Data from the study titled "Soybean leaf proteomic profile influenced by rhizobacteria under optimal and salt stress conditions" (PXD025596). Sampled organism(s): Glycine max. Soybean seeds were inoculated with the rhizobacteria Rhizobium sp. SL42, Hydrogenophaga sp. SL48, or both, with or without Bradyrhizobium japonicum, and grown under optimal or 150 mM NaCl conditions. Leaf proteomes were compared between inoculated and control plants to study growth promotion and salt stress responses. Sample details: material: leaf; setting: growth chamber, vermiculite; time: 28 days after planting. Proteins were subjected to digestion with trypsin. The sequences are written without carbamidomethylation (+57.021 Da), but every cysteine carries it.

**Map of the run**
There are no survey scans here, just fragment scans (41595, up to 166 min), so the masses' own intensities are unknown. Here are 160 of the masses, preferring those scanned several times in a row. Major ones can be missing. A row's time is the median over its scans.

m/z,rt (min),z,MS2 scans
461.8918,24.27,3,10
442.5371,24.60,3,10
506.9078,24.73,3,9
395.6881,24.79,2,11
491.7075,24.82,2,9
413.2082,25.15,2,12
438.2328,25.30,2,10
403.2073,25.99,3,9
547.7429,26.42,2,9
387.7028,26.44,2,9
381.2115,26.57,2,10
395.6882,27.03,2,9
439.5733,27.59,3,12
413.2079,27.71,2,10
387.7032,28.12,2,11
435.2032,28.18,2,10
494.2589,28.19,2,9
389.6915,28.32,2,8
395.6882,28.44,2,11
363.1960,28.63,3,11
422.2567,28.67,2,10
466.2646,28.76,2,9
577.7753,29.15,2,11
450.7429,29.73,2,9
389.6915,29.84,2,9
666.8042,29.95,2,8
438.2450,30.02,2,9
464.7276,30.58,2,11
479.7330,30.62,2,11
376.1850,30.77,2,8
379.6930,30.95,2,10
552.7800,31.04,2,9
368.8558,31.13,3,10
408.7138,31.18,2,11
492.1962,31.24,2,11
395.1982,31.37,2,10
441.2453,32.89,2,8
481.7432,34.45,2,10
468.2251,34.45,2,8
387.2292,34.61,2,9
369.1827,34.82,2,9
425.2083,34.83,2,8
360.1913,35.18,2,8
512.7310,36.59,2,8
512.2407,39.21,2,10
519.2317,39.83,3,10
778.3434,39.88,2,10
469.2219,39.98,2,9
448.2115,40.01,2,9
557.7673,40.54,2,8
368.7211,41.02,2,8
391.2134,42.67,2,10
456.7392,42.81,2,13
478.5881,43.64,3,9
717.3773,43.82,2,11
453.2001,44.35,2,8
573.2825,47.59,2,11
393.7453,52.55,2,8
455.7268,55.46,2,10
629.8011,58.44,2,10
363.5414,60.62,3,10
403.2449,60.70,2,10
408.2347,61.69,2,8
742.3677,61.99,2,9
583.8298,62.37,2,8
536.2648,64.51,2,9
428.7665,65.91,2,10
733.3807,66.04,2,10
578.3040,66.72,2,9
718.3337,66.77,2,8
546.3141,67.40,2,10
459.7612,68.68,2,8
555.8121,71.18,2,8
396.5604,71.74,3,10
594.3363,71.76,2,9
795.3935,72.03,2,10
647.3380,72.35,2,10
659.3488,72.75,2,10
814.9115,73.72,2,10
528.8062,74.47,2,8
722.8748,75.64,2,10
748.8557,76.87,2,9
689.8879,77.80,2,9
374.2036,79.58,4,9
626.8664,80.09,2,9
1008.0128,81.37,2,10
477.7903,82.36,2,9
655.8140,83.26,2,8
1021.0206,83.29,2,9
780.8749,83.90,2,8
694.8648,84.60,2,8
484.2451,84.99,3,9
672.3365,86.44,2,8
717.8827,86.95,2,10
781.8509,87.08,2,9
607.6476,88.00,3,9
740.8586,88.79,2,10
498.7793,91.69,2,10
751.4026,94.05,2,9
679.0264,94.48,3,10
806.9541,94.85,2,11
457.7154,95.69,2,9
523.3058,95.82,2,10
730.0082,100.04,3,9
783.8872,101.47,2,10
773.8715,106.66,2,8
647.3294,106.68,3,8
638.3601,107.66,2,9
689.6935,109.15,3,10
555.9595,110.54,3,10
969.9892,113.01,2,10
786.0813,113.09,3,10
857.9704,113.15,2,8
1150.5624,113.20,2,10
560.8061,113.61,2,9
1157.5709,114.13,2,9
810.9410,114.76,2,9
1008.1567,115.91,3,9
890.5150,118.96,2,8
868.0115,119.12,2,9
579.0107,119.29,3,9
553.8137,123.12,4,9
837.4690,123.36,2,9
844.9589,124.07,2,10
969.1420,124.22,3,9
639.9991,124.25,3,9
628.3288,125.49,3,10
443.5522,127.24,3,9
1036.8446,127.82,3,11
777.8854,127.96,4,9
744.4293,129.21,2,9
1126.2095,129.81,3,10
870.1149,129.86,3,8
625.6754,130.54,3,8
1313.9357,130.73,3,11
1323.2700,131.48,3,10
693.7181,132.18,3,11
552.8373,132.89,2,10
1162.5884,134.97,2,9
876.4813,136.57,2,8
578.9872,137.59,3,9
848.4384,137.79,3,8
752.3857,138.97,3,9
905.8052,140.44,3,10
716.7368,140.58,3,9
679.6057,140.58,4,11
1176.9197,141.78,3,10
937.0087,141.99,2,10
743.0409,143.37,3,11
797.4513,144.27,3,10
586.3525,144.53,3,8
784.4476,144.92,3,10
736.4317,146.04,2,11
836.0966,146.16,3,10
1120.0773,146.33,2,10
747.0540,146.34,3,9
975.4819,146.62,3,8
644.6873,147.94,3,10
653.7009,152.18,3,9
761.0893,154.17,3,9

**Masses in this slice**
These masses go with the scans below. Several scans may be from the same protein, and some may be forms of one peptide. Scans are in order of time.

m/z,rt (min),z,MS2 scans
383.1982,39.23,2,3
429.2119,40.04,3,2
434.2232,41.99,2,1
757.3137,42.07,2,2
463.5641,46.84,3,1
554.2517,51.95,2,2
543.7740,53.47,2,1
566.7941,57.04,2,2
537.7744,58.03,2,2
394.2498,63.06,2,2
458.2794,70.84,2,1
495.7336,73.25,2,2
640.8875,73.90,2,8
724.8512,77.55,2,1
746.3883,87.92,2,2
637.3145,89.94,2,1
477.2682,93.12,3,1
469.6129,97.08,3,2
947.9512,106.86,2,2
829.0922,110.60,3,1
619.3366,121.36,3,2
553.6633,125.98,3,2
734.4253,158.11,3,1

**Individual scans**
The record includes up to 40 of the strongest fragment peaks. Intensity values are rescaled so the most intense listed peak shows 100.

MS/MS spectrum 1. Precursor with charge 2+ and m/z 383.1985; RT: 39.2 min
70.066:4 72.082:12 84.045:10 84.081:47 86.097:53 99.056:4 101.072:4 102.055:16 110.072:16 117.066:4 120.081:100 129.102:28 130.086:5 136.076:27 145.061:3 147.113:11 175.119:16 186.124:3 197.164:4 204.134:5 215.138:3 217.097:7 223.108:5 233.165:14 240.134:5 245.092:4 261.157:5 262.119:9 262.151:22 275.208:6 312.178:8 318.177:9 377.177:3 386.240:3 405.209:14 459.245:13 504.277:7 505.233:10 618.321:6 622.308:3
Identified fragments:
* 72.08 = imm V
* 84.08 = imm K-NH3
* 120.08 = imm F
* 129.10 = y1-H2O+
* 130.09 = y1-NH3+
* 147.11 = y1+
* 186.12 = y2-H2O+
* 204.13 = y2+
* 245.09 = b2-NH3+
* 261.16 = y3+
* 262.12 = b2+
* 318.18 = y4+
* 405.21 = y5+
* 504.28 = y6+
* 618.32 = y7+
Proposed peptide: FNVSGGGK
Confidence: very strong, 99%
Protein: Obg-like ATPase 1 (LOC100813501, A0A0R4J410)

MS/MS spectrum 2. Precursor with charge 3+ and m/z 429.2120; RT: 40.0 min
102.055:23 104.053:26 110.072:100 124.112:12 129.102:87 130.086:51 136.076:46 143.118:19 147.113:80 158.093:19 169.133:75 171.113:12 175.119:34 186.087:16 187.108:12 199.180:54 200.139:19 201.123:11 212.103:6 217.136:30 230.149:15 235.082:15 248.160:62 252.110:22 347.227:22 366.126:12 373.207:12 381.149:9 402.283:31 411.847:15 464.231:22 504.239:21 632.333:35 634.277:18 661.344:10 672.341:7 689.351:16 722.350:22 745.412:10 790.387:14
Identified fragments:
* 102.06 = imm E
* 104.05 = imm M
* 110.07 = imm H
* 129.10 = y1-H2O+
* 130.09 = y1-NH3+
* 147.11 = y1+
* 217.14 = a2+
* 230.15 = y2-H2O+
* 248.16 = y2+
* 347.23 = y3+
* 381.15 = internal-NHE
* 464.23 = y8++
* 661.34 = y6+
* 790.39 = y7+
Proposed peptide: LMNHENAEVTK
Confidence: very strong, 99%
Protein: a variant or close relative of V-type proton ATPase subunit H (GLYMA_02G059800, A0A0R0KZD7)

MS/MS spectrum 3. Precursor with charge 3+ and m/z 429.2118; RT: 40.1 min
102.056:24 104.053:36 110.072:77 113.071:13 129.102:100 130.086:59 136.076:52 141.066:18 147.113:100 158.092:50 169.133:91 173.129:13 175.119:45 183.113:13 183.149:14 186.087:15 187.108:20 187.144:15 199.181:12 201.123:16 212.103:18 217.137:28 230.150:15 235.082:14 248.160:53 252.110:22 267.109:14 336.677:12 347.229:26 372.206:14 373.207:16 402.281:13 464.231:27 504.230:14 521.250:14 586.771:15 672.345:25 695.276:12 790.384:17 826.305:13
Same precursor as scan 2 and at about the same time. The peaks in common include scan 2's y1+, y2+, y3+ and y8++.
Identified fragments:
* 102.06 = imm E
* 104.05 = imm M
* 110.07 = imm H
* 129.10 = y1-H2O+
* 130.09 = y1-NH3+
* 147.11 = y1+
* 158.09 = internal-NA-CO
* 173.13 = internal-VT-CO
* 183.11 = internal-VT-H2O
* 186.09 = internal-NA
* 201.12 = internal-VT
* 217.14 = a2+
* 230.15 = y2-H2O+
* 248.16 = y2+
* 252.11 = internal-NH
* 267.11 = internal-HE
* 347.23 = y3+
* 464.23 = y8++
* 521.25 = y9++
* 586.77 = y10++
Proposed peptide: LMNHENAEVTK
Confidence: very strong, 99%
Protein: a variant or close relative of V-type proton ATPase subunit H (GLYMA_02G059800, A0A0R0KZD7)

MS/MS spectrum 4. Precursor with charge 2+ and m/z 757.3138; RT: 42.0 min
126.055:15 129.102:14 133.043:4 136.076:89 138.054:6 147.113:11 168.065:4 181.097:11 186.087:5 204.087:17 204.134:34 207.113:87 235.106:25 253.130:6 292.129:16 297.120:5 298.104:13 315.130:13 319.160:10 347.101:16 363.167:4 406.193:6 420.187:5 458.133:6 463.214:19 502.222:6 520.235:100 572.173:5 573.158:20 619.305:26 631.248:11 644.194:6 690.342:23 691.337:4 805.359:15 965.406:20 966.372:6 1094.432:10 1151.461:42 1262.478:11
Identified fragments:
* 129.10 = y1-H2O+
* 133.04 = imm C(cam)
* 136.08 = imm Y
* 147.11 = y1+
* 186.09 = internal-QG
* 204.13 = y2+
* 207.11 = a2+
* 235.11 = b2+
* 292.13 = internal-YQ
* 297.12 = internal-QGE-H2O
* 315.13 = internal-QGE
* 319.16 = y3+
* 347.10 = internal-GEC
* 363.17 = b3+
* 406.19 = y4+
* 420.19 = b4+
* 463.21 = y5+
* 502.22 = y6-H2O+
* 520.24 = y6+
* 619.31 = y7+
* 690.34 = y8+
* 805.36 = y9+
* 965.41 = y10+
* 1094.43 = y11+
* 1151.46 = y12+
* 1262.48 = y13-NH3+
Proposed peptide: AYQGECDAVGGSDGK
Confidence: very strong, 99%
Protein: Ferredoxin-like protein (LOC100305941, I1JU13)

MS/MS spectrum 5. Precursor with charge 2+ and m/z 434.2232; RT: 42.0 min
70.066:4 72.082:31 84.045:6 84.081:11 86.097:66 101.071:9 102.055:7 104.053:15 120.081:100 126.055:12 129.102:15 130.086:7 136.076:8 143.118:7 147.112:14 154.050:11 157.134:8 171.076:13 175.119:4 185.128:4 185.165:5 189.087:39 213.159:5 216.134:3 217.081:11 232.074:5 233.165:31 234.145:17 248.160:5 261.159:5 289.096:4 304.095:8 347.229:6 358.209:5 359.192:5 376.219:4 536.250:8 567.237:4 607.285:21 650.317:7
Identified fragments:
* 84.05 = imm Q-NH3
* 84.08 = imm K-NH3
* 86.10 = imm L/I
* 101.07 = imm Q
* 120.08 = imm F
* 129.10 = y1-H2O+
* 130.09 = y1-NH3+
* 147.11 = y1+
* 157.13 = internal-LA-CO
* 185.13 = internal-LA
* 232.07 = internal-AC
* 233.17 = a2+
* 248.16 = y2+
* 261.16 = b2+
* 289.10 = internal-CQ
* 358.21 = y3-H2O+
* 359.19 = y3-NH3+
* 376.22 = y3+
* 536.25 = y4+
* 607.29 = y5+
Proposed peptide: FLACQTK
Confidence: very strong, 99%
Protein: Ferredoxin-like protein (LOC100305941, I1JU13)

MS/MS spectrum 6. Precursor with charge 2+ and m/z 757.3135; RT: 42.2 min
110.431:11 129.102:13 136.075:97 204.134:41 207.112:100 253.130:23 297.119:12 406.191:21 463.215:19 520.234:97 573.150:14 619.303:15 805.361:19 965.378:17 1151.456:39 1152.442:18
Same precursor as scan 4 and at about the same time. The peaks in common include scan 4's y2+, y4+, y5+, y6+, y7+, y9+ and y12+.
Identified fragments:
* 129.10 = y1-H2O+
* 136.08 = imm Y
* 204.13 = y2+
* 207.11 = a2+
* 406.19 = y4+
* 463.22 = y5+
* 520.23 = y6+
* 619.30 = y7+
* 805.36 = y9+
* 1151.46 = y12+
Proposed peptide: AYQGECDAVGGSDGK
Confidence: very strong, 99%
Protein: Ferredoxin-like protein (LOC100305941, I1JU13)

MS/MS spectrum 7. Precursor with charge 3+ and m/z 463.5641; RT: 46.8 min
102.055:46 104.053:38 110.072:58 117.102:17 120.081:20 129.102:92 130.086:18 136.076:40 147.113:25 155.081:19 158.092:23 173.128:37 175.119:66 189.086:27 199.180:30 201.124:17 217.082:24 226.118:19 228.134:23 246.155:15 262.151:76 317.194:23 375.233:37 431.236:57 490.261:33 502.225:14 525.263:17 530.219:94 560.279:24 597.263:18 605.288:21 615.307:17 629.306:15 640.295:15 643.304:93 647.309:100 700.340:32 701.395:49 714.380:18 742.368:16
Identified fragments:
* 102.06 = a1+
* 158.09 = y1-NH3+
* 175.12 = y1+
* 189.09 = internal-SE-CO
* 217.08 = internal-SE
* 246.16 = y2+
* 317.19 = y3+
* 431.24 = y4+
* 502.23 = a4+
* 530.22 = b4+
* 560.28 = y5+
* 615.31 = a5+
* 629.31 = y6-H2O+
* 643.30 = b5+
* 647.31 = y6+
* 714.38 = a6+
* 742.37 = b6+
Proposed peptide: ERDELVSENAAR
Confidence: very strong, 99%
Protein: Peroxisomal and mitochondrial division factor 2 (GLYMA_02G287000, I1JJ48)

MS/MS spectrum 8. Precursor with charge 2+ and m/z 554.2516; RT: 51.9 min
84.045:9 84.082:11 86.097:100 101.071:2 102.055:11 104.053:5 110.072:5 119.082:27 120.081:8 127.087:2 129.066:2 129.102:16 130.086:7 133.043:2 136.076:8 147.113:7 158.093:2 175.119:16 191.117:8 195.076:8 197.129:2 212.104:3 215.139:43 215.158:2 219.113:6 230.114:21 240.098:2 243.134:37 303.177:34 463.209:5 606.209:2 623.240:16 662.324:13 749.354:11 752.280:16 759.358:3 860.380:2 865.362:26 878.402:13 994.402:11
Identified fragments:
* 84.05 = imm E-H2O
* 86.10 = imm L/I
* 101.07 = imm Q
* 102.06 = imm E
* 133.04 = imm C(cam)
* 158.09 = y1-NH3+
* 175.12 = y1+
* 215.14 = a2+
* 243.13 = b2+
* 303.18 = y2+
* 463.21 = y3+
* 606.21 = y4-NH3+
* 623.24 = y4+
* 752.28 = y5+
* 865.36 = y6+
* 994.40 = y7+
Proposed peptide: IELECCQR
Confidence: very strong, 99%
Protein: Obg-like ATPase 1 (LOC100813501, A0A0R4J410)

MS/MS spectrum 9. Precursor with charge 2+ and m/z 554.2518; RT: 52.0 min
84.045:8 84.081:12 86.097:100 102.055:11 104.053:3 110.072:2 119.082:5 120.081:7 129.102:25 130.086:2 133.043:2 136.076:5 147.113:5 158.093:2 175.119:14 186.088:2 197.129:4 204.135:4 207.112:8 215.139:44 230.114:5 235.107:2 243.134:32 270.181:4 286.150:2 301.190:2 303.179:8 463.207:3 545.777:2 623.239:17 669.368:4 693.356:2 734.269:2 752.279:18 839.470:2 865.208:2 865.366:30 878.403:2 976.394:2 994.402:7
Same precursor as scan 8 and at about the same time. Recurring here: scan 8's b2+, y1+, y2+, y3+, y4+, y5+, y6+ and y7+.
Identified fragments:
* 84.05 = imm E-H2O
* 86.10 = imm L/I
* 102.06 = imm E
* 133.04 = imm C(cam)
* 158.09 = y1-NH3+
* 175.12 = y1+
* 215.14 = a2+
* 243.13 = b2+
* 286.15 = y2-NH3+
* 303.18 = y2+
* 463.21 = y3+
* 623.24 = y4+
* 734.27 = y5-H2O+
* 752.28 = y5+
* 865.37 = y6+
* 976.39 = y7-H2O+
* 994.40 = y7+
Proposed peptide: IELECCQR
Confidence: very strong, 99%
Protein: Obg-like ATPase 1 (LOC100813501, A0A0R4J410)

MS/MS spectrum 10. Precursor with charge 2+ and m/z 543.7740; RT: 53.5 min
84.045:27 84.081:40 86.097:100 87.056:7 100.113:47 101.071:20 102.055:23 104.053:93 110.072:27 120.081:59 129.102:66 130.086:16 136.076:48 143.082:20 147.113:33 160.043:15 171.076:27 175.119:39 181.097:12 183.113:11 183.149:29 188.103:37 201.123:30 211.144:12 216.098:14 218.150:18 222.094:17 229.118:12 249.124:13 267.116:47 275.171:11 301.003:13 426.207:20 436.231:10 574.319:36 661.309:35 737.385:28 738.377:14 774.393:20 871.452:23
Identified fragments:
* 84.05 = imm E-H2O
* 84.08 = imm K-NH3
* 86.10 = imm L/I
* 87.06 = a1+
* 102.06 = imm E
* 129.10 = y1-H2O+
* 130.09 = y1-NH3+
* 147.11 = y1+
* 188.10 = a2+
* 201.12 = y2-NH3+
* 216.10 = b2+
* 218.15 = y2+
* 275.17 = y3+
* 436.23 = y9++
* 661.31 = y7+
* 774.39 = y8+
* 871.45 = y9+
Proposed peptide: NTPLADAEGAK
Confidence: strong, 90%
Competing matches: ASGPIVGDDGAK (very weak, 5%)
Protein: non-specific serine/threonine protein kinase (LOC100789273, I1J5U2)

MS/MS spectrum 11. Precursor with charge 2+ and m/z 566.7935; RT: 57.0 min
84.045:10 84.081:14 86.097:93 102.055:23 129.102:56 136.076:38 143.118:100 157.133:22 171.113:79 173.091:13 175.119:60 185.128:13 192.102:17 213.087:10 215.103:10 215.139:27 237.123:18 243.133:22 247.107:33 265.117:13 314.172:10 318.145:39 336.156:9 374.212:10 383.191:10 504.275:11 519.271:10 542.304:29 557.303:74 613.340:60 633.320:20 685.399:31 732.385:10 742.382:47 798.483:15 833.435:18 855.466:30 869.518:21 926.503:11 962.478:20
Identified fragments:
* 84.05 = imm E-H2O
* 86.10 = imm L/I
* 102.06 = imm E
* 143.12 = a2+
* 171.11 = b2+
* 175.12 = y1+
* 383.19 = b4-H2O+
* 504.28 = y4+
* 633.32 = y5+
* 732.39 = y6+
* 833.44 = y7+
* 962.48 = y8+
Proposed peptide: AVETVETIDR
Confidence: very strong, 99%
Protein: Peroxisomal and mitochondrial division factor 2 (GLYMA_02G287000, I1JJ48)
Further peaks fit a co-eluting peptide: YTAIKPLGDR [z=2] - b2+ 265.12, b3+ 336.16, y5+ 557.30, y6+ 685.40, y7+ 798.48, y8+ 869.52

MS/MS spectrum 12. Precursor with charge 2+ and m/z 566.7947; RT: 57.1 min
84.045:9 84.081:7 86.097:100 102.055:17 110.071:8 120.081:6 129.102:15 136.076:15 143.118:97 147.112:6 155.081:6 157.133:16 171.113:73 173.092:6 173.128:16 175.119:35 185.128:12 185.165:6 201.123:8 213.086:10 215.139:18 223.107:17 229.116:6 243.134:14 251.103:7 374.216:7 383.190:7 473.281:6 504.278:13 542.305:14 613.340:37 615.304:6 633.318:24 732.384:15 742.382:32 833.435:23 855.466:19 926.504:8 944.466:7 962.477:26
Same precursor as scan 11 and at about the same time. Shared peaks include that scan's b2+, y1+, y4+, y5+, y6+, y7+ and y8+.
Identified fragments:
* 84.05 = imm E-H2O
* 86.10 = imm L/I
* 102.06 = imm E
* 143.12 = a2+
* 171.11 = b2+
* 173.13 = internal-TV-CO
* 175.12 = y1+
* 201.12 = internal-TV
* 215.14 = internal-TI
* 229.12 = internal-VE
* 383.19 = b4-H2O+
* 504.28 = y4+
* 615.30 = y5-H2O+
* 633.32 = y5+
* 732.38 = y6+
* 833.44 = y7+
* 944.47 = y8-H2O+
* 962.48 = y8+
Proposed peptide: AVETVETIDR
Confidence: very strong, 99%
Protein: Peroxisomal and mitochondrial division factor 2 (GLYMA_02G287000, I1JJ48)

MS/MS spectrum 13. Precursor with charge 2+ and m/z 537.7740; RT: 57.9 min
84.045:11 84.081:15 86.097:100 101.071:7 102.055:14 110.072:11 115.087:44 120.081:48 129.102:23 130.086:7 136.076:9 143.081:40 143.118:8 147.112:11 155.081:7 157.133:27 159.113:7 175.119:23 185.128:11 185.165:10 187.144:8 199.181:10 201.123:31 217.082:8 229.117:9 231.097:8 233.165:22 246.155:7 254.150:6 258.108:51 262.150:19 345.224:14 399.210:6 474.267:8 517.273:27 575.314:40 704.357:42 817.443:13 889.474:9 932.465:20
Identified fragments:
* 84.05 = imm E-H2O
* 86.10 = imm L/I
* 102.06 = imm E
* 115.09 = a2+
* 143.08 = b2+
* 175.12 = y1+
* 201.12 = internal-DL-CO
* 229.12 = internal-DL
* 231.10 = internal-ET
* 246.16 = y2+
* 258.11 = b3+
* 345.22 = y3+
* 474.27 = y4+
* 575.31 = y5+
* 704.36 = y6+
* 817.44 = y7+
* 932.47 = y8+
Proposed peptide: AADLETEVAR
Confidence: very strong, 99%
Protein: Peroxisomal and mitochondrial division factor 2 (GLYMA_02G287000, I1JJ48)

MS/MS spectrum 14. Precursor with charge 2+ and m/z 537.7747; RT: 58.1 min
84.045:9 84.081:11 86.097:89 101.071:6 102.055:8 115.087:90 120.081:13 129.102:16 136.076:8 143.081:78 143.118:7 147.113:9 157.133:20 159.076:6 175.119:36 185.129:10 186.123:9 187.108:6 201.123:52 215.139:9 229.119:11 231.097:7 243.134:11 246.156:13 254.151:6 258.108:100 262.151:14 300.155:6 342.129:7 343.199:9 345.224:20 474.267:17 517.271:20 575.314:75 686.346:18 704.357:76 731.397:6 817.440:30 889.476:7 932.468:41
The same precursor as scan 13 and at about the same time. The peaks in common include that scan's y1+, y2+, y3+, y4+, y5+, y6+, y7+ and y8+.
Identified fragments:
* 84.05 = imm E-H2O
* 86.10 = imm L/I
* 102.06 = imm E
* 115.09 = a2+
* 143.08 = b2+
* 175.12 = y1+
* 201.12 = internal-DL-CO
* 215.14 = internal-LE-CO
* 229.12 = internal-DL
* 231.10 = internal-ET
* 243.13 = internal-LE
* 246.16 = y2+
* 258.11 = b3+
* 300.16 = internal-ADL
* 345.22 = y3+
* 474.27 = y4+
* 575.31 = y5+
* 686.35 = y6-H2O+
* 704.36 = y6+
* 817.44 = y7+
* 932.47 = y8+
Proposed peptide: AADLETEVAR
Confidence: very strong, 99%
Protein: Peroxisomal and mitochondrial division factor 2 (GLYMA_02G287000, I1JJ48)

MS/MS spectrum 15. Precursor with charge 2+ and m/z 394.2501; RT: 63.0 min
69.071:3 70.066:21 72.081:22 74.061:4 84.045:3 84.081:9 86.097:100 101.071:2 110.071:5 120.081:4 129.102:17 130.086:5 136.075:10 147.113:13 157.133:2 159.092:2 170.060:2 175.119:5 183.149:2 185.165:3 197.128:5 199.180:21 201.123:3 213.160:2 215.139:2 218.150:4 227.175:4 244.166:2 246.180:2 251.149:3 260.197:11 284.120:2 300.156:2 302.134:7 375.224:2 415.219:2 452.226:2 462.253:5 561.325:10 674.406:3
Identified fragments:
* 72.08 = imm V
* 84.08 = imm K-NH3
* 86.10 = imm L/I
* 129.10 = y1-H2O+
* 130.09 = y1-NH3+
* 147.11 = y1+
* 185.17 = internal-IV-CO
* 199.18 = a2+
* 213.16 = internal-IV
* 227.18 = b2+
* 260.20 = y2+
* 302.13 = internal-VSD
* 375.22 = y3+
* 415.22 = internal-IVSD
* 462.25 = y4+
* 561.33 = y5+
* 674.41 = y6+
Proposed peptide: IIVSDLK
Confidence: very strong, 98%
Protein: V-type proton ATPase subunit H (GLYMA_02G059800, A0A0R0KZD7)

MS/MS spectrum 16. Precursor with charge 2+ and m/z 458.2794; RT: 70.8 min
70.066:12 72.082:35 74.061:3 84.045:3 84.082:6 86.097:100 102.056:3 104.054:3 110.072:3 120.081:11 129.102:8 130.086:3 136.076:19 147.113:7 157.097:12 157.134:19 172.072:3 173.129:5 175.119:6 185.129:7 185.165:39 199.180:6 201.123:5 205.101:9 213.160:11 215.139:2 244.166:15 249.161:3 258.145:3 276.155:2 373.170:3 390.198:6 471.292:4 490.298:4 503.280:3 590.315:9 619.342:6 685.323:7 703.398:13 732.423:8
Identified fragments:
* 72.08 = imm V
* 84.05 = imm E-H2O
* 84.08 = imm K-NH3
* 86.10 = imm L/I
* 102.06 = imm E
* 129.10 = y1-H2O+
* 130.09 = y1-NH3+
* 147.11 = y1+
* 173.13 = internal-IS-CO
* 185.17 = a2+
* 201.12 = internal-IS
* 213.16 = b2+
* 258.15 = y2-H2O+
* 276.16 = y2+
* 373.17 = y3-NH3+
* 390.20 = y3+
* 503.28 = y4+
* 590.32 = y5+
* 703.40 = y6+
Proposed peptide: VIISLNEK
Confidence: very strong, 99%
Protein: Peroxisomal and mitochondrial division factor 2 (GLYMA_02G287000, I1JJ48)

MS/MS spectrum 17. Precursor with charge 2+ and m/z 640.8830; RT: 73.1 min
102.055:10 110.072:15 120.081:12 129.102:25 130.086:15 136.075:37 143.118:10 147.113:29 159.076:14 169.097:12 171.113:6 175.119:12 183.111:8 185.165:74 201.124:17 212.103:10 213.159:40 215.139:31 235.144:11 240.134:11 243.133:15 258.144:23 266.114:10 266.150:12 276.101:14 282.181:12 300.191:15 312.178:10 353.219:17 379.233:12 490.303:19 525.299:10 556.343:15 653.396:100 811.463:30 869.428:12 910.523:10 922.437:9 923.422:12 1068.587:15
Identified fragments:
* 129.10 = y1-H2O+
* 130.09 = y1-NH3+
* 143.12 = internal-AV-CO
* 147.11 = y1+
* 159.08 = internal-SA
* 169.10 = internal-AP
* 171.11 = internal-AV
* 183.11 = internal-IS-H2O
* 185.17 = a2+
* 201.12 = internal-IS
* 213.16 = b2+
* 258.14 = y2-NH3+
* 266.15 = internal-APP
* 282.18 = b3-H2O+
* 300.19 = b3+
* 353.22 = b4-H2O+
* 379.23 = internal-PPAL
* 556.34 = y5+
* 653.40 = y6+
* 811.46 = y8+
* 910.52 = y9+
Proposed peptide: VISAVSAPPALQK
Confidence: very strong, 99%
Protein: uracil phosphoribosyltransferase (LOC100797953, I1JLN6)

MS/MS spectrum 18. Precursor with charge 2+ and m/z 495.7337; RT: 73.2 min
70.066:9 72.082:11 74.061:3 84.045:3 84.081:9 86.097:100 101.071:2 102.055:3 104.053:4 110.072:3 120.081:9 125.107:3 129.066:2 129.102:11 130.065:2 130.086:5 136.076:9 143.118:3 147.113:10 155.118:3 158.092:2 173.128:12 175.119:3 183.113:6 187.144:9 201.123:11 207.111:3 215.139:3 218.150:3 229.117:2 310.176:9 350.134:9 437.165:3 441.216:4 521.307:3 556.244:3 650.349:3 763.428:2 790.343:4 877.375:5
Identified fragments:
* 84.08 = imm K-NH3
* 86.10 = imm L/I
* 104.05 = imm M
* 120.08 = imm F
* 129.10 = y1-H2O+
* 130.09 = y1-NH3+
* 136.08 = imm Y
* 147.11 = y1+
* 173.13 = a2+
* 183.11 = b2-H2O+
* 201.12 = b2+
* 310.18 = y2+
* 350.13 = internal-SFD
* 437.17 = internal-SSFD
* 441.22 = y3+
* 556.24 = y4+
* 790.34 = y6+
* 877.38 = y7+
Proposed peptide: LSSFDMYK
Confidence: very strong, 99%
Protein: V-type proton ATPase subunit H (GLYMA_02G059800, A0A0R0KZD7)

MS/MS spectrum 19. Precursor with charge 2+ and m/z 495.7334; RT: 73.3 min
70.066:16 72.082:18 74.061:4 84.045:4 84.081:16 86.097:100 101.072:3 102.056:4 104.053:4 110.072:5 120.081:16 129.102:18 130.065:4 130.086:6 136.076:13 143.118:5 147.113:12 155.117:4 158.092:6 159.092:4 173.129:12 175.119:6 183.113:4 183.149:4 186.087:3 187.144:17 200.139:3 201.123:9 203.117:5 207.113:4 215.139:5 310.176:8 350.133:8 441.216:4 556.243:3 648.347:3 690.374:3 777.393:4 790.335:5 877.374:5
Same precursor as scan 18 and at about the same time. Shared peaks include that scan's b2+, y1+, y2+, y3+, y4+ and y7+.
Identified fragments:
* 84.08 = imm K-NH3
* 86.10 = imm L/I
* 104.05 = imm M
* 120.08 = imm F
* 129.10 = y1-H2O+
* 130.09 = y1-NH3+
* 136.08 = imm Y
* 147.11 = y1+
* 173.13 = a2+
* 183.11 = b2-H2O+
* 201.12 = b2+
* 310.18 = y2+
* 350.13 = internal-SFD
* 441.22 = y3+
* 556.24 = y4+
* 877.37 = y7+
Proposed peptide: LSSFDMYK
Confidence: very strong, 99%
Protein: V-type proton ATPase subunit H (GLYMA_02G059800, A0A0R0KZD7)

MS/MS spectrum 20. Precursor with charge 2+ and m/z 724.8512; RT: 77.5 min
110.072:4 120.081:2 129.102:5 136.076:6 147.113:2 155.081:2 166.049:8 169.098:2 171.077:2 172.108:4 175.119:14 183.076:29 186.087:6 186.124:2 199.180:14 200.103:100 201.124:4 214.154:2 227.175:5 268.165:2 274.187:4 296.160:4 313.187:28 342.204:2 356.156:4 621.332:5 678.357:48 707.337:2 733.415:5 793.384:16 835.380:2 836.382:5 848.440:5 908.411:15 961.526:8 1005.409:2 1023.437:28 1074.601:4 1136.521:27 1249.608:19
Identified fragments:
* 136.08 = imm Y
* 155.08 = internal-GP
* 172.11 = a2+
* 175.12 = y1+
* 183.08 = b2-NH3+
* 199.18 = internal-LL-CO
* 200.10 = b2+
* 227.18 = internal-LL
* 274.19 = y2+
* 296.16 = b3-NH3+
* 313.19 = b3+
* 342.20 = internal-LLD
* 621.33 = y5+
* 678.36 = y6+
* 793.38 = y7+
* 908.41 = y8+
* 1023.44 = y9+
* 1136.52 = y10+
* 1249.61 = y11+
Proposed peptide: AQLLDDDGPSYVR
Confidence: very strong, 99%
Protein: V-type proton ATPase subunit H (GLYMA_02G059800, A0A0R0KZD7)

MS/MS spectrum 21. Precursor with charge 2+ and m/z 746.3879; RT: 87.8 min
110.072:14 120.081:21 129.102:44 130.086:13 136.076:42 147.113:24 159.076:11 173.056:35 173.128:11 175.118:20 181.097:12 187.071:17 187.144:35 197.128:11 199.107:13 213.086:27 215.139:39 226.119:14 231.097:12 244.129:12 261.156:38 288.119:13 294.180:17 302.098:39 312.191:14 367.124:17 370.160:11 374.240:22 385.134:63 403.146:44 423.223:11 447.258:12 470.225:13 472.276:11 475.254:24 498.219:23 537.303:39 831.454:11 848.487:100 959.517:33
Identified fragments:
* 129.10 = y1-H2O+
* 130.09 = y1-NH3+
* 136.08 = imm Y
* 147.11 = y1+
* 159.08 = internal-GE-CO
* 173.06 = b2+
* 181.10 = internal-PT-H2O
* 187.07 = internal-GE
* 187.14 = internal-TL-CO
* 197.13 = internal-TL-H2O
* 199.11 = internal-PT
* 213.09 = internal-ET-H2O
* 215.14 = internal-TL
* 226.12 = internal-QP
* 231.10 = internal-ET
* 244.13 = y2-NH3+
* 261.16 = y2+
* 288.12 = internal-GET
* 294.18 = internal-PTI-H2O
* 302.10 = b3+
* 312.19 = internal-PTI
* 374.24 = y3+
* 385.13 = b4-H2O+
* 403.15 = b4+
* 475.25 = internal-PTIY
* 498.22 = b5-H2O+
* 537.30 = y4+
* 831.45 = y7-NH3+
* 848.49 = y7+
* 959.52 = y8-NH3+
Proposed peptide: DGETLQPTIYLNK
Confidence: very strong, 99%
Protein: uracil phosphoribosyltransferase (LOC100797953, I1JLN6)

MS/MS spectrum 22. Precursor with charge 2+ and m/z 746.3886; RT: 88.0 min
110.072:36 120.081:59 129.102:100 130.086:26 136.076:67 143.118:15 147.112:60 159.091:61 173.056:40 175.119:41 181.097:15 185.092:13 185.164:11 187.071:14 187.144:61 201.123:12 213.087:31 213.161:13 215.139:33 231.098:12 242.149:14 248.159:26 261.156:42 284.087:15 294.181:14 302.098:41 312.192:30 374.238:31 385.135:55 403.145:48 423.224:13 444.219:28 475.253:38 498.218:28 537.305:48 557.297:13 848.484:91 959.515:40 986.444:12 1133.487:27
The same precursor as scan 21 and at about the same time. Shared peaks include that scan's b2+, b3+, b4+, y1+, y2+, y3+, y4+ and y7+.
Identified fragments:
* 129.10 = y1-H2O+
* 130.09 = y1-NH3+
* 136.08 = imm Y
* 147.11 = y1+
* 173.06 = b2+
* 187.07 = internal-GE
* 187.14 = internal-TL-CO
* 213.09 = internal-ET-H2O
* 215.14 = internal-TL
* 231.10 = internal-ET
* 242.15 = internal-LQ
* 261.16 = y2+
* 284.09 = b3-H2O+
* 294.18 = internal-PTI-H2O
* 302.10 = b3+
* 312.19 = internal-PTI
* 374.24 = y3+
* 385.14 = b4-H2O+
* 403.15 = b4+
* 475.25 = internal-PTIY
* 498.22 = b5-H2O+
* 537.31 = y4+
* 848.48 = y7+
* 959.52 = y8-NH3+
Proposed peptide: DGETLQPTIYLNK
Confidence: very strong, 99%
Protein: uracil phosphoribosyltransferase (LOC100797953, I1JLN6)

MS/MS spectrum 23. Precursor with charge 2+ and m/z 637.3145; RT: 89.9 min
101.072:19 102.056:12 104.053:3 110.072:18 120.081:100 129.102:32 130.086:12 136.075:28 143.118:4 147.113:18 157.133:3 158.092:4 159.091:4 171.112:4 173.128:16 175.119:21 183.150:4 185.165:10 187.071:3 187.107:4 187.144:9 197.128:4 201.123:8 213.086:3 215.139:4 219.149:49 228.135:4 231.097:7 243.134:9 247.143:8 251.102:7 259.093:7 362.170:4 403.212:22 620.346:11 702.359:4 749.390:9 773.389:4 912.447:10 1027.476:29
Identified fragments:
* 101.07 = imm Q
* 102.06 = imm E
* 120.08 = imm F
* 136.08 = imm Y
* 158.09 = y1-NH3+
* 175.12 = y1+
* 219.15 = a2+
* 247.14 = b2+
* 362.17 = b3+
* 620.35 = y5+
* 749.39 = y6+
* 912.45 = y7+
* 1027.48 = y8+
Proposed peptide: FVDYEAQFVR
Confidence: very strong, 99%
Protein: MalT-like TPR region domain-containing protein (LOC100782211, I1N2K4)

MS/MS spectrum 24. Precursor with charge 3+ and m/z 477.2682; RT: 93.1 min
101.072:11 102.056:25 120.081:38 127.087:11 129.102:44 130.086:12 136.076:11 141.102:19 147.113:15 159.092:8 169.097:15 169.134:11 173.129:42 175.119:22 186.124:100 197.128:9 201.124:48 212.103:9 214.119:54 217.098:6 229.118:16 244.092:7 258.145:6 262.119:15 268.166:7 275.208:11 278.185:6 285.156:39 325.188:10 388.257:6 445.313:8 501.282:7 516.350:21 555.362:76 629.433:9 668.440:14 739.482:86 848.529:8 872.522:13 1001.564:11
Identified fragments:
* 102.06 = imm E
* 129.10 = y1-H2O+
* 130.09 = y1-NH3+
* 147.11 = y1+
* 201.12 = a2+
* 229.12 = b2+
* 275.21 = y2+
* 445.31 = y4+
* 501.28 = y9++
* 516.35 = y5+
* 629.43 = y6+
* 872.52 = y8+
* 1001.56 = y9+
Proposed peptide: VESLENELAGLKK
Confidence: very strong, 99%
Protein: a variant or close relative of Peroxisomal and mitochondrial division factor 2 (GLYMA_02G287000, I1JJ48)
Further peaks fit a co-eluting peptide: NVALPGLIR [z=2] - y1+ 175.12, b2+ 214.12, b3+ 285.16, y5+ 555.36, y6+ 668.44, y7+ 739.48

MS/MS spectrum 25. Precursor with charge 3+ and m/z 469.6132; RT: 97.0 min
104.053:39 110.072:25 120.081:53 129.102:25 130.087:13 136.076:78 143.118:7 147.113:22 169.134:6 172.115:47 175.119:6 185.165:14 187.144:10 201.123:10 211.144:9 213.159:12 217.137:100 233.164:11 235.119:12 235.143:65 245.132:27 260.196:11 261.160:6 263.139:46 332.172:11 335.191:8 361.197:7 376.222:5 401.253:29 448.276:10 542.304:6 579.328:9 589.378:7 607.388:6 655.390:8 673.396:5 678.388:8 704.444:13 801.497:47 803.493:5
Identified fragments:
* 104.05 = imm M
* 110.07 = imm H
* 129.10 = y1-H2O+
* 130.09 = y1-NH3+
* 136.08 = imm Y
* 147.11 = y1+
* 185.17 = internal-LV-CO
* 187.14 = y3++
* 211.14 = internal-PL
* 213.16 = internal-LV
* 217.14 = a2+
* 235.12 = internal-PH
* 235.14 = internal-VY-CO
* 245.13 = b2+
* 260.20 = y2+
* 263.14 = internal-VY
* 332.17 = internal-PPH
* 376.22 = internal-LVY
* 401.25 = y7++
* 542.30 = internal-PPHPL
* 607.39 = y5+
* 655.39 = internal-PPHPLI
* 704.44 = y6+
* 801.50 = y7+
Proposed peptide: MLVYVPPHPLIK
Confidence: very strong, 99%
Protein: uracil phosphoribosyltransferase (LOC100797953, I1JLN6)

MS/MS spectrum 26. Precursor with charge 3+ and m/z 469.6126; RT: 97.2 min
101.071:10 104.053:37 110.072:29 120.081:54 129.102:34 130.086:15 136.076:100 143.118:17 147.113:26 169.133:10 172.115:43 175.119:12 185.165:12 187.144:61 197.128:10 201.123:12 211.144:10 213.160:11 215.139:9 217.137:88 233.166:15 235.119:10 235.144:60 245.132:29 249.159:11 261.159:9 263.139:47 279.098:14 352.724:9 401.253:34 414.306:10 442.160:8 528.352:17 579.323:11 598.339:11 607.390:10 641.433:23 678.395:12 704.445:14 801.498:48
Same precursor as scan 25 and at about the same time. Shared peaks include scan 25's b2+, y1+, y3++, y5+, y6+, y7+ and y7++.
Identified fragments:
* 104.05 = imm M
* 110.07 = imm H
* 129.10 = y1-H2O+
* 130.09 = y1-NH3+
* 136.08 = imm Y
* 147.11 = y1+
* 169.13 = internal-VP-CO
* 185.17 = internal-LV-CO
* 187.14 = y3++
* 197.13 = internal-VP
* 211.14 = internal-PL
* 213.16 = internal-LV
* 217.14 = a2+
* 235.12 = internal-PH
* 235.14 = internal-VY-CO
* 245.13 = b2+
* 263.14 = internal-VY
* 352.72 = y6++
* 401.25 = y7++
* 607.39 = y5+
* 704.45 = y6+
* 801.50 = y7+
Proposed peptide: MLVYVPPHPLIK
Confidence: very strong, 99%
Protein: uracil phosphoribosyltransferase (LOC100797953, I1JLN6)

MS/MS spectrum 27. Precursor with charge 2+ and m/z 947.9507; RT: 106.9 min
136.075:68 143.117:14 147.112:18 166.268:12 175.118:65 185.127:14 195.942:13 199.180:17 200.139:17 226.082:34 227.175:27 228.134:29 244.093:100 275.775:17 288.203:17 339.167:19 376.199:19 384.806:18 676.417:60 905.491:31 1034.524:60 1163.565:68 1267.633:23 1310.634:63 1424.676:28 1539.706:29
Identified fragments:
* 175.12 = y1+
* 199.18 = internal-IL-CO
* 200.14 = internal-NI-CO
* 226.08 = b2-H2O+
* 227.18 = internal-IL
* 228.13 = internal-NI
* 244.09 = b2+
* 288.20 = y2+
* 339.17 = b3-H2O+
* 676.42 = y5+
* 905.49 = y7+
* 1034.52 = y8+
* 1163.57 = y9+
* 1310.63 = y10+
* 1424.68 = y11+
Proposed peptide: ENINNFEENDFQILR
Confidence: very strong, 99%
Protein: V-type proton ATPase subunit H (GLYMA_02G059800, A0A0R0KZD7)

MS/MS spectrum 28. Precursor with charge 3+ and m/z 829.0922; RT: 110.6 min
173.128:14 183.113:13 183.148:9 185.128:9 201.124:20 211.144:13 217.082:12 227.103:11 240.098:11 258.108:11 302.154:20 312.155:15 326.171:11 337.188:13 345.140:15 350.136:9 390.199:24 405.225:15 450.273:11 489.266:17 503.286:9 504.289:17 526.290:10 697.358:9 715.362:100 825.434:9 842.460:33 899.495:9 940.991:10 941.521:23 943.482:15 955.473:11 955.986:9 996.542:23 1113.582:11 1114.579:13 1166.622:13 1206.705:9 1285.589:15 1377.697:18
Identified fragments:
* 173.13 = a2+
* 183.11 = b2-H2O+
* 201.12 = b2+
* 217.08 = internal-SE
* 227.10 = internal-PE
* 240.10 = internal-EQ-H2O
* 258.11 = internal-EQ
* 312.16 = b3-H2O+
* 326.17 = internal-IDP
* 345.14 = internal-SEQ
* 390.20 = y3+
* 405.23 = internal-PGLH
* 489.27 = y4+
* 697.36 = y6-H2O+
* 715.36 = y6+
* 940.99 = y17++
* 943.48 = y8+
* 1113.58 = y10+
* 1114.58 = y10+ 13C
* 1377.70 = y12+
Proposed peptide: LSEQFPGLHVYTGIIDPEVNEK
Confidence: strong, 90%
Protein: uracil phosphoribosyltransferase (LOC100797953, I1JLN6)

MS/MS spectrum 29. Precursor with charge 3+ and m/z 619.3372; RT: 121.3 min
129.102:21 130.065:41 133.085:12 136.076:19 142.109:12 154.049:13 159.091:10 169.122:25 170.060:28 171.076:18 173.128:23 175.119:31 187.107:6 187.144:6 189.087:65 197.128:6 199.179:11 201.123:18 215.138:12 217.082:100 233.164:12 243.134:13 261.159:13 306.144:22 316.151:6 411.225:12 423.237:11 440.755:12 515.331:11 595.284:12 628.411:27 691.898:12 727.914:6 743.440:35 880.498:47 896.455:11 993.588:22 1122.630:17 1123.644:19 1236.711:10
Identified fragments:
* 175.12 = y1+
* 187.11 = internal-VS
* 189.09 = a2+
* 215.14 = internal-LE-CO
* 217.08 = b2+
* 233.16 = internal-FL-CO
* 243.13 = internal-LE
* 261.16 = internal-FL
* 306.14 = internal-SAF
* 316.15 = b3+
* 440.76 = y8++
* 515.33 = y5+
* 628.41 = y6+
* 691.90 = y12++
* 743.44 = y7+
* 880.50 = y8+
* 993.59 = y9+
* 1122.63 = y10+
Proposed peptide: SEVSAFLEIHDIAGLVR
Confidence: very strong, 99%
Protein: Obg-like ATPase 1 (LOC100813501, A0A0R4J410)

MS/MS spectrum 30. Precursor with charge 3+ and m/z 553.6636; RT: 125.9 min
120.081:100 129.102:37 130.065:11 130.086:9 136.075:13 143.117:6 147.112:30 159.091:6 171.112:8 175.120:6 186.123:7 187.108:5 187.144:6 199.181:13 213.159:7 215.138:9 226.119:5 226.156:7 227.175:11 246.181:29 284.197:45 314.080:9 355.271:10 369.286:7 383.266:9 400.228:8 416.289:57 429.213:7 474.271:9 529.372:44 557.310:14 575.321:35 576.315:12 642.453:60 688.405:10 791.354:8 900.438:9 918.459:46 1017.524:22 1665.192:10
Identified fragments:
* 120.08 = imm F
* 129.10 = y1-H2O+
* 130.09 = y1-NH3+
* 143.12 = internal-IG-CO
* 147.11 = y1+
* 171.11 = internal-IG
* 187.14 = internal-TI-CO
* 199.18 = internal-LI-CO
* 213.16 = internal-VL
* 215.14 = internal-TI
* 226.16 = b2+
* 227.18 = internal-LI
* 246.18 = y2+
* 284.20 = internal-LIG
* 383.27 = internal-VLIG
* 416.29 = y4+
* 474.27 = b4+
* 529.37 = y5+
* 557.31 = b5-H2O+
* 575.32 = b5+
* 642.45 = y6+
* 688.41 = b6+
* 900.44 = b8-H2O+
* 918.46 = b8+
* 1017.52 = b9+
Proposed peptide: KPFTTIDDVLIGLVK
Confidence: very strong, 99%
Protein: V-type proton ATPase subunit H (GLYMA_02G059800, A0A0R0KZD7)

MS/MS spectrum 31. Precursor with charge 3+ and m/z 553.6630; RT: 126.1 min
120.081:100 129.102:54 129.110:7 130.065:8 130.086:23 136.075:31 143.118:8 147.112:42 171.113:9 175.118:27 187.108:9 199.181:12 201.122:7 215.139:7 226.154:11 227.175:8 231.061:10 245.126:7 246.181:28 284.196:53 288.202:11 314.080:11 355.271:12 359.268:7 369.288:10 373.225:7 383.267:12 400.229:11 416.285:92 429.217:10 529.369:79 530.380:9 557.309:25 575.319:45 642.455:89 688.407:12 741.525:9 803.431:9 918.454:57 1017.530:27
The same precursor as scan 30 and at about the same time. The peaks in common include that scan's b6+, b8+, b9+, y1+, y2+, y4+, y5+ and y6+.
Identified fragments:
* 120.08 = imm F
* 129.10 = y1-H2O+
* 130.09 = y1-NH3+
* 143.12 = internal-IG-CO
* 147.11 = y1+
* 171.11 = internal-IG
* 199.18 = internal-LI-CO
* 215.14 = internal-TI
* 226.15 = b2+
* 227.18 = internal-LI
* 231.06 = internal-DD
* 245.13 = internal-PF
* 246.18 = y2+
* 284.20 = internal-LIG
* 359.27 = y3+
* 373.23 = b3+
* 383.27 = internal-VLIG
* 416.29 = y4+
* 529.37 = y5+
* 557.31 = b5-H2O+
* 575.32 = b5+
* 642.46 = y6+
* 688.41 = b6+
* 741.53 = y7+
* 803.43 = b7+
* 918.45 = b8+
* 1017.53 = b9+
Proposed peptide: KPFTTIDDVLIGLVK
Confidence: very strong, 99%
Protein: V-type proton ATPase subunit H (GLYMA_02G059800, A0A0R0KZD7)

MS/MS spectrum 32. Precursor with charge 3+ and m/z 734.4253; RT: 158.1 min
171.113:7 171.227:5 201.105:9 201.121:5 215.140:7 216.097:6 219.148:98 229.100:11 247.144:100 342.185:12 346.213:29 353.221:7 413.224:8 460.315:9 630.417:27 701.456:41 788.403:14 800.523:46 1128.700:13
Identified fragments:
* 171.11 = internal-VA
* 201.11 = internal-PM-CO
* 201.12 = internal-SL
* 215.14 = internal-TI
* 216.10 = internal-TGG
* 219.15 = a2+
* 229.10 = internal-PM
* 247.14 = b2+
* 342.19 = internal-PML
* 346.21 = b3+
* 413.22 = internal-PMLA
* 460.32 = y4+
* 630.42 = y6+
* 701.46 = y7+
* 788.40 = b7+
* 800.52 = y8+
* 1128.70 = y12+
Proposed peptide: VFVVDPMLATGGTIVAAVSLLK
Confidence: strong, 90%
Protein: uracil phosphoribosyltransferase (LOC100797953, I1JLN6)

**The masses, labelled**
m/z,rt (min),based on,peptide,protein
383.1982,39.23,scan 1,FNVSGGGK,Obg-like ATPase 1 (A0A0R4J410)
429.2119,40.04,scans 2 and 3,LMNHENAEVTK,a variant or close relative of V-type proton ATPase subunit H (A0A0R0KZD7)
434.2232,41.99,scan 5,FLACQTK,Ferredoxin-like protein (I1JU13)
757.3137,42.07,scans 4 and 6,AYQGECDAVGGSDGK,Ferredoxin-like protein (I1JU13)
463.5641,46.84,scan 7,ERDELVSENAAR,Peroxisomal and mitochondrial division factor 2 (I1JJ48)
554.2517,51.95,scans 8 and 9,IELECCQR,Obg-like ATPase 1 (A0A0R4J410)
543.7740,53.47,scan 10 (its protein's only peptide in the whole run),NTPLADAEGAK,non-specific serine/threonine protein kinase (I1J5U2) (rests on one peptide)
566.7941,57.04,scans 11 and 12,AVETVETIDR,Peroxisomal and mitochondrial division factor 2 (I1JJ48)
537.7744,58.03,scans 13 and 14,AADLETEVAR,Peroxisomal and mitochondrial division factor 2 (I1JJ48)
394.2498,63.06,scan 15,IIVSDLK,V-type proton ATPase subunit H (A0A0R0KZD7)
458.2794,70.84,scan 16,VIISLNEK,Peroxisomal and mitochondrial division factor 2 (I1JJ48)
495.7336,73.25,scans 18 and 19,LSSFDMYK,V-type proton ATPase subunit H (A0A0R0KZD7)
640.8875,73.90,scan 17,VISAVSAPPALQK,uracil phosphoribosyltransferase (I1JLN6)
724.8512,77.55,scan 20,AQLLDDDGPSYVR,V-type proton ATPase subunit H (A0A0R0KZD7)
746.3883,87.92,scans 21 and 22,DGETLQPTIYLNK,uracil phosphoribosyltransferase (I1JLN6)
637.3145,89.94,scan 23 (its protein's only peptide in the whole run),FVDYEAQFVR,MalT-like TPR region domain-containing protein (I1N2K4) (rests on one peptide)
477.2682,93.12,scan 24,VESLENELAGLKK,a variant or close relative of Peroxisomal and mitochondrial division factor 2 (I1JJ48)
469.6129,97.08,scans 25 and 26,MLVYVPPHPLIK,uracil phosphoribosyltransferase (I1JLN6)
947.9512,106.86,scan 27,ENINNFEENDFQILR,V-type proton ATPase subunit H (A0A0R0KZD7)
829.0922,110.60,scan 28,LSEQFPGLHVYTGIIDPEVNEK,uracil phosphoribosyltransferase (I1JLN6)
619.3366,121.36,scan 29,SEVSAFLEIHDIAGLVR,Obg-like ATPase 1 (A0A0R4J410)
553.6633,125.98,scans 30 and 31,KPFTTIDDVLIGLVK,V-type proton ATPase subunit H (A0A0R0KZD7)
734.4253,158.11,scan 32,VFVVDPMLATGGTIVAAVSLLK,uracil phosphoribosyltransferase (I1JLN6)

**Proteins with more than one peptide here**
- Scans 1, 8, 9 and 29: 3 peptides of Obg-like ATPase 1 (LOC100813501, A0A0R4J410). These scans cover residues 84-100, 183-190 and 386-393 of its 394 residues.
- Scans 2, 3, 15, 18, 19, 20, 27, 30 and 31: 6 peptides of V-type proton ATPase subunit H (GLYMA_02G059800, A0A0R0KZD7) or of its close relatives.
- Scans 4, 5 and 6: 2 peptides of Ferredoxin-like protein (LOC100305941, I1JU13). These scans cover residues 69-83 and 112-118 of its 227 residues.
- Scans 7, 11, 12, 13, 14, 16 and 24: 5 peptides of Peroxisomal and mitochondrial division factor 2 (GLYMA_02G287000, I1JJ48) or of its close relatives.
- Scans 17, 21, 22, 25, 26, 28 and 32: 5 peptides of uracil phosphoribosyltransferase (LOC100797953, I1JLN6). These scans cover residues 151-162, 256-268, 279-300 and 311-345 of its 364 residues.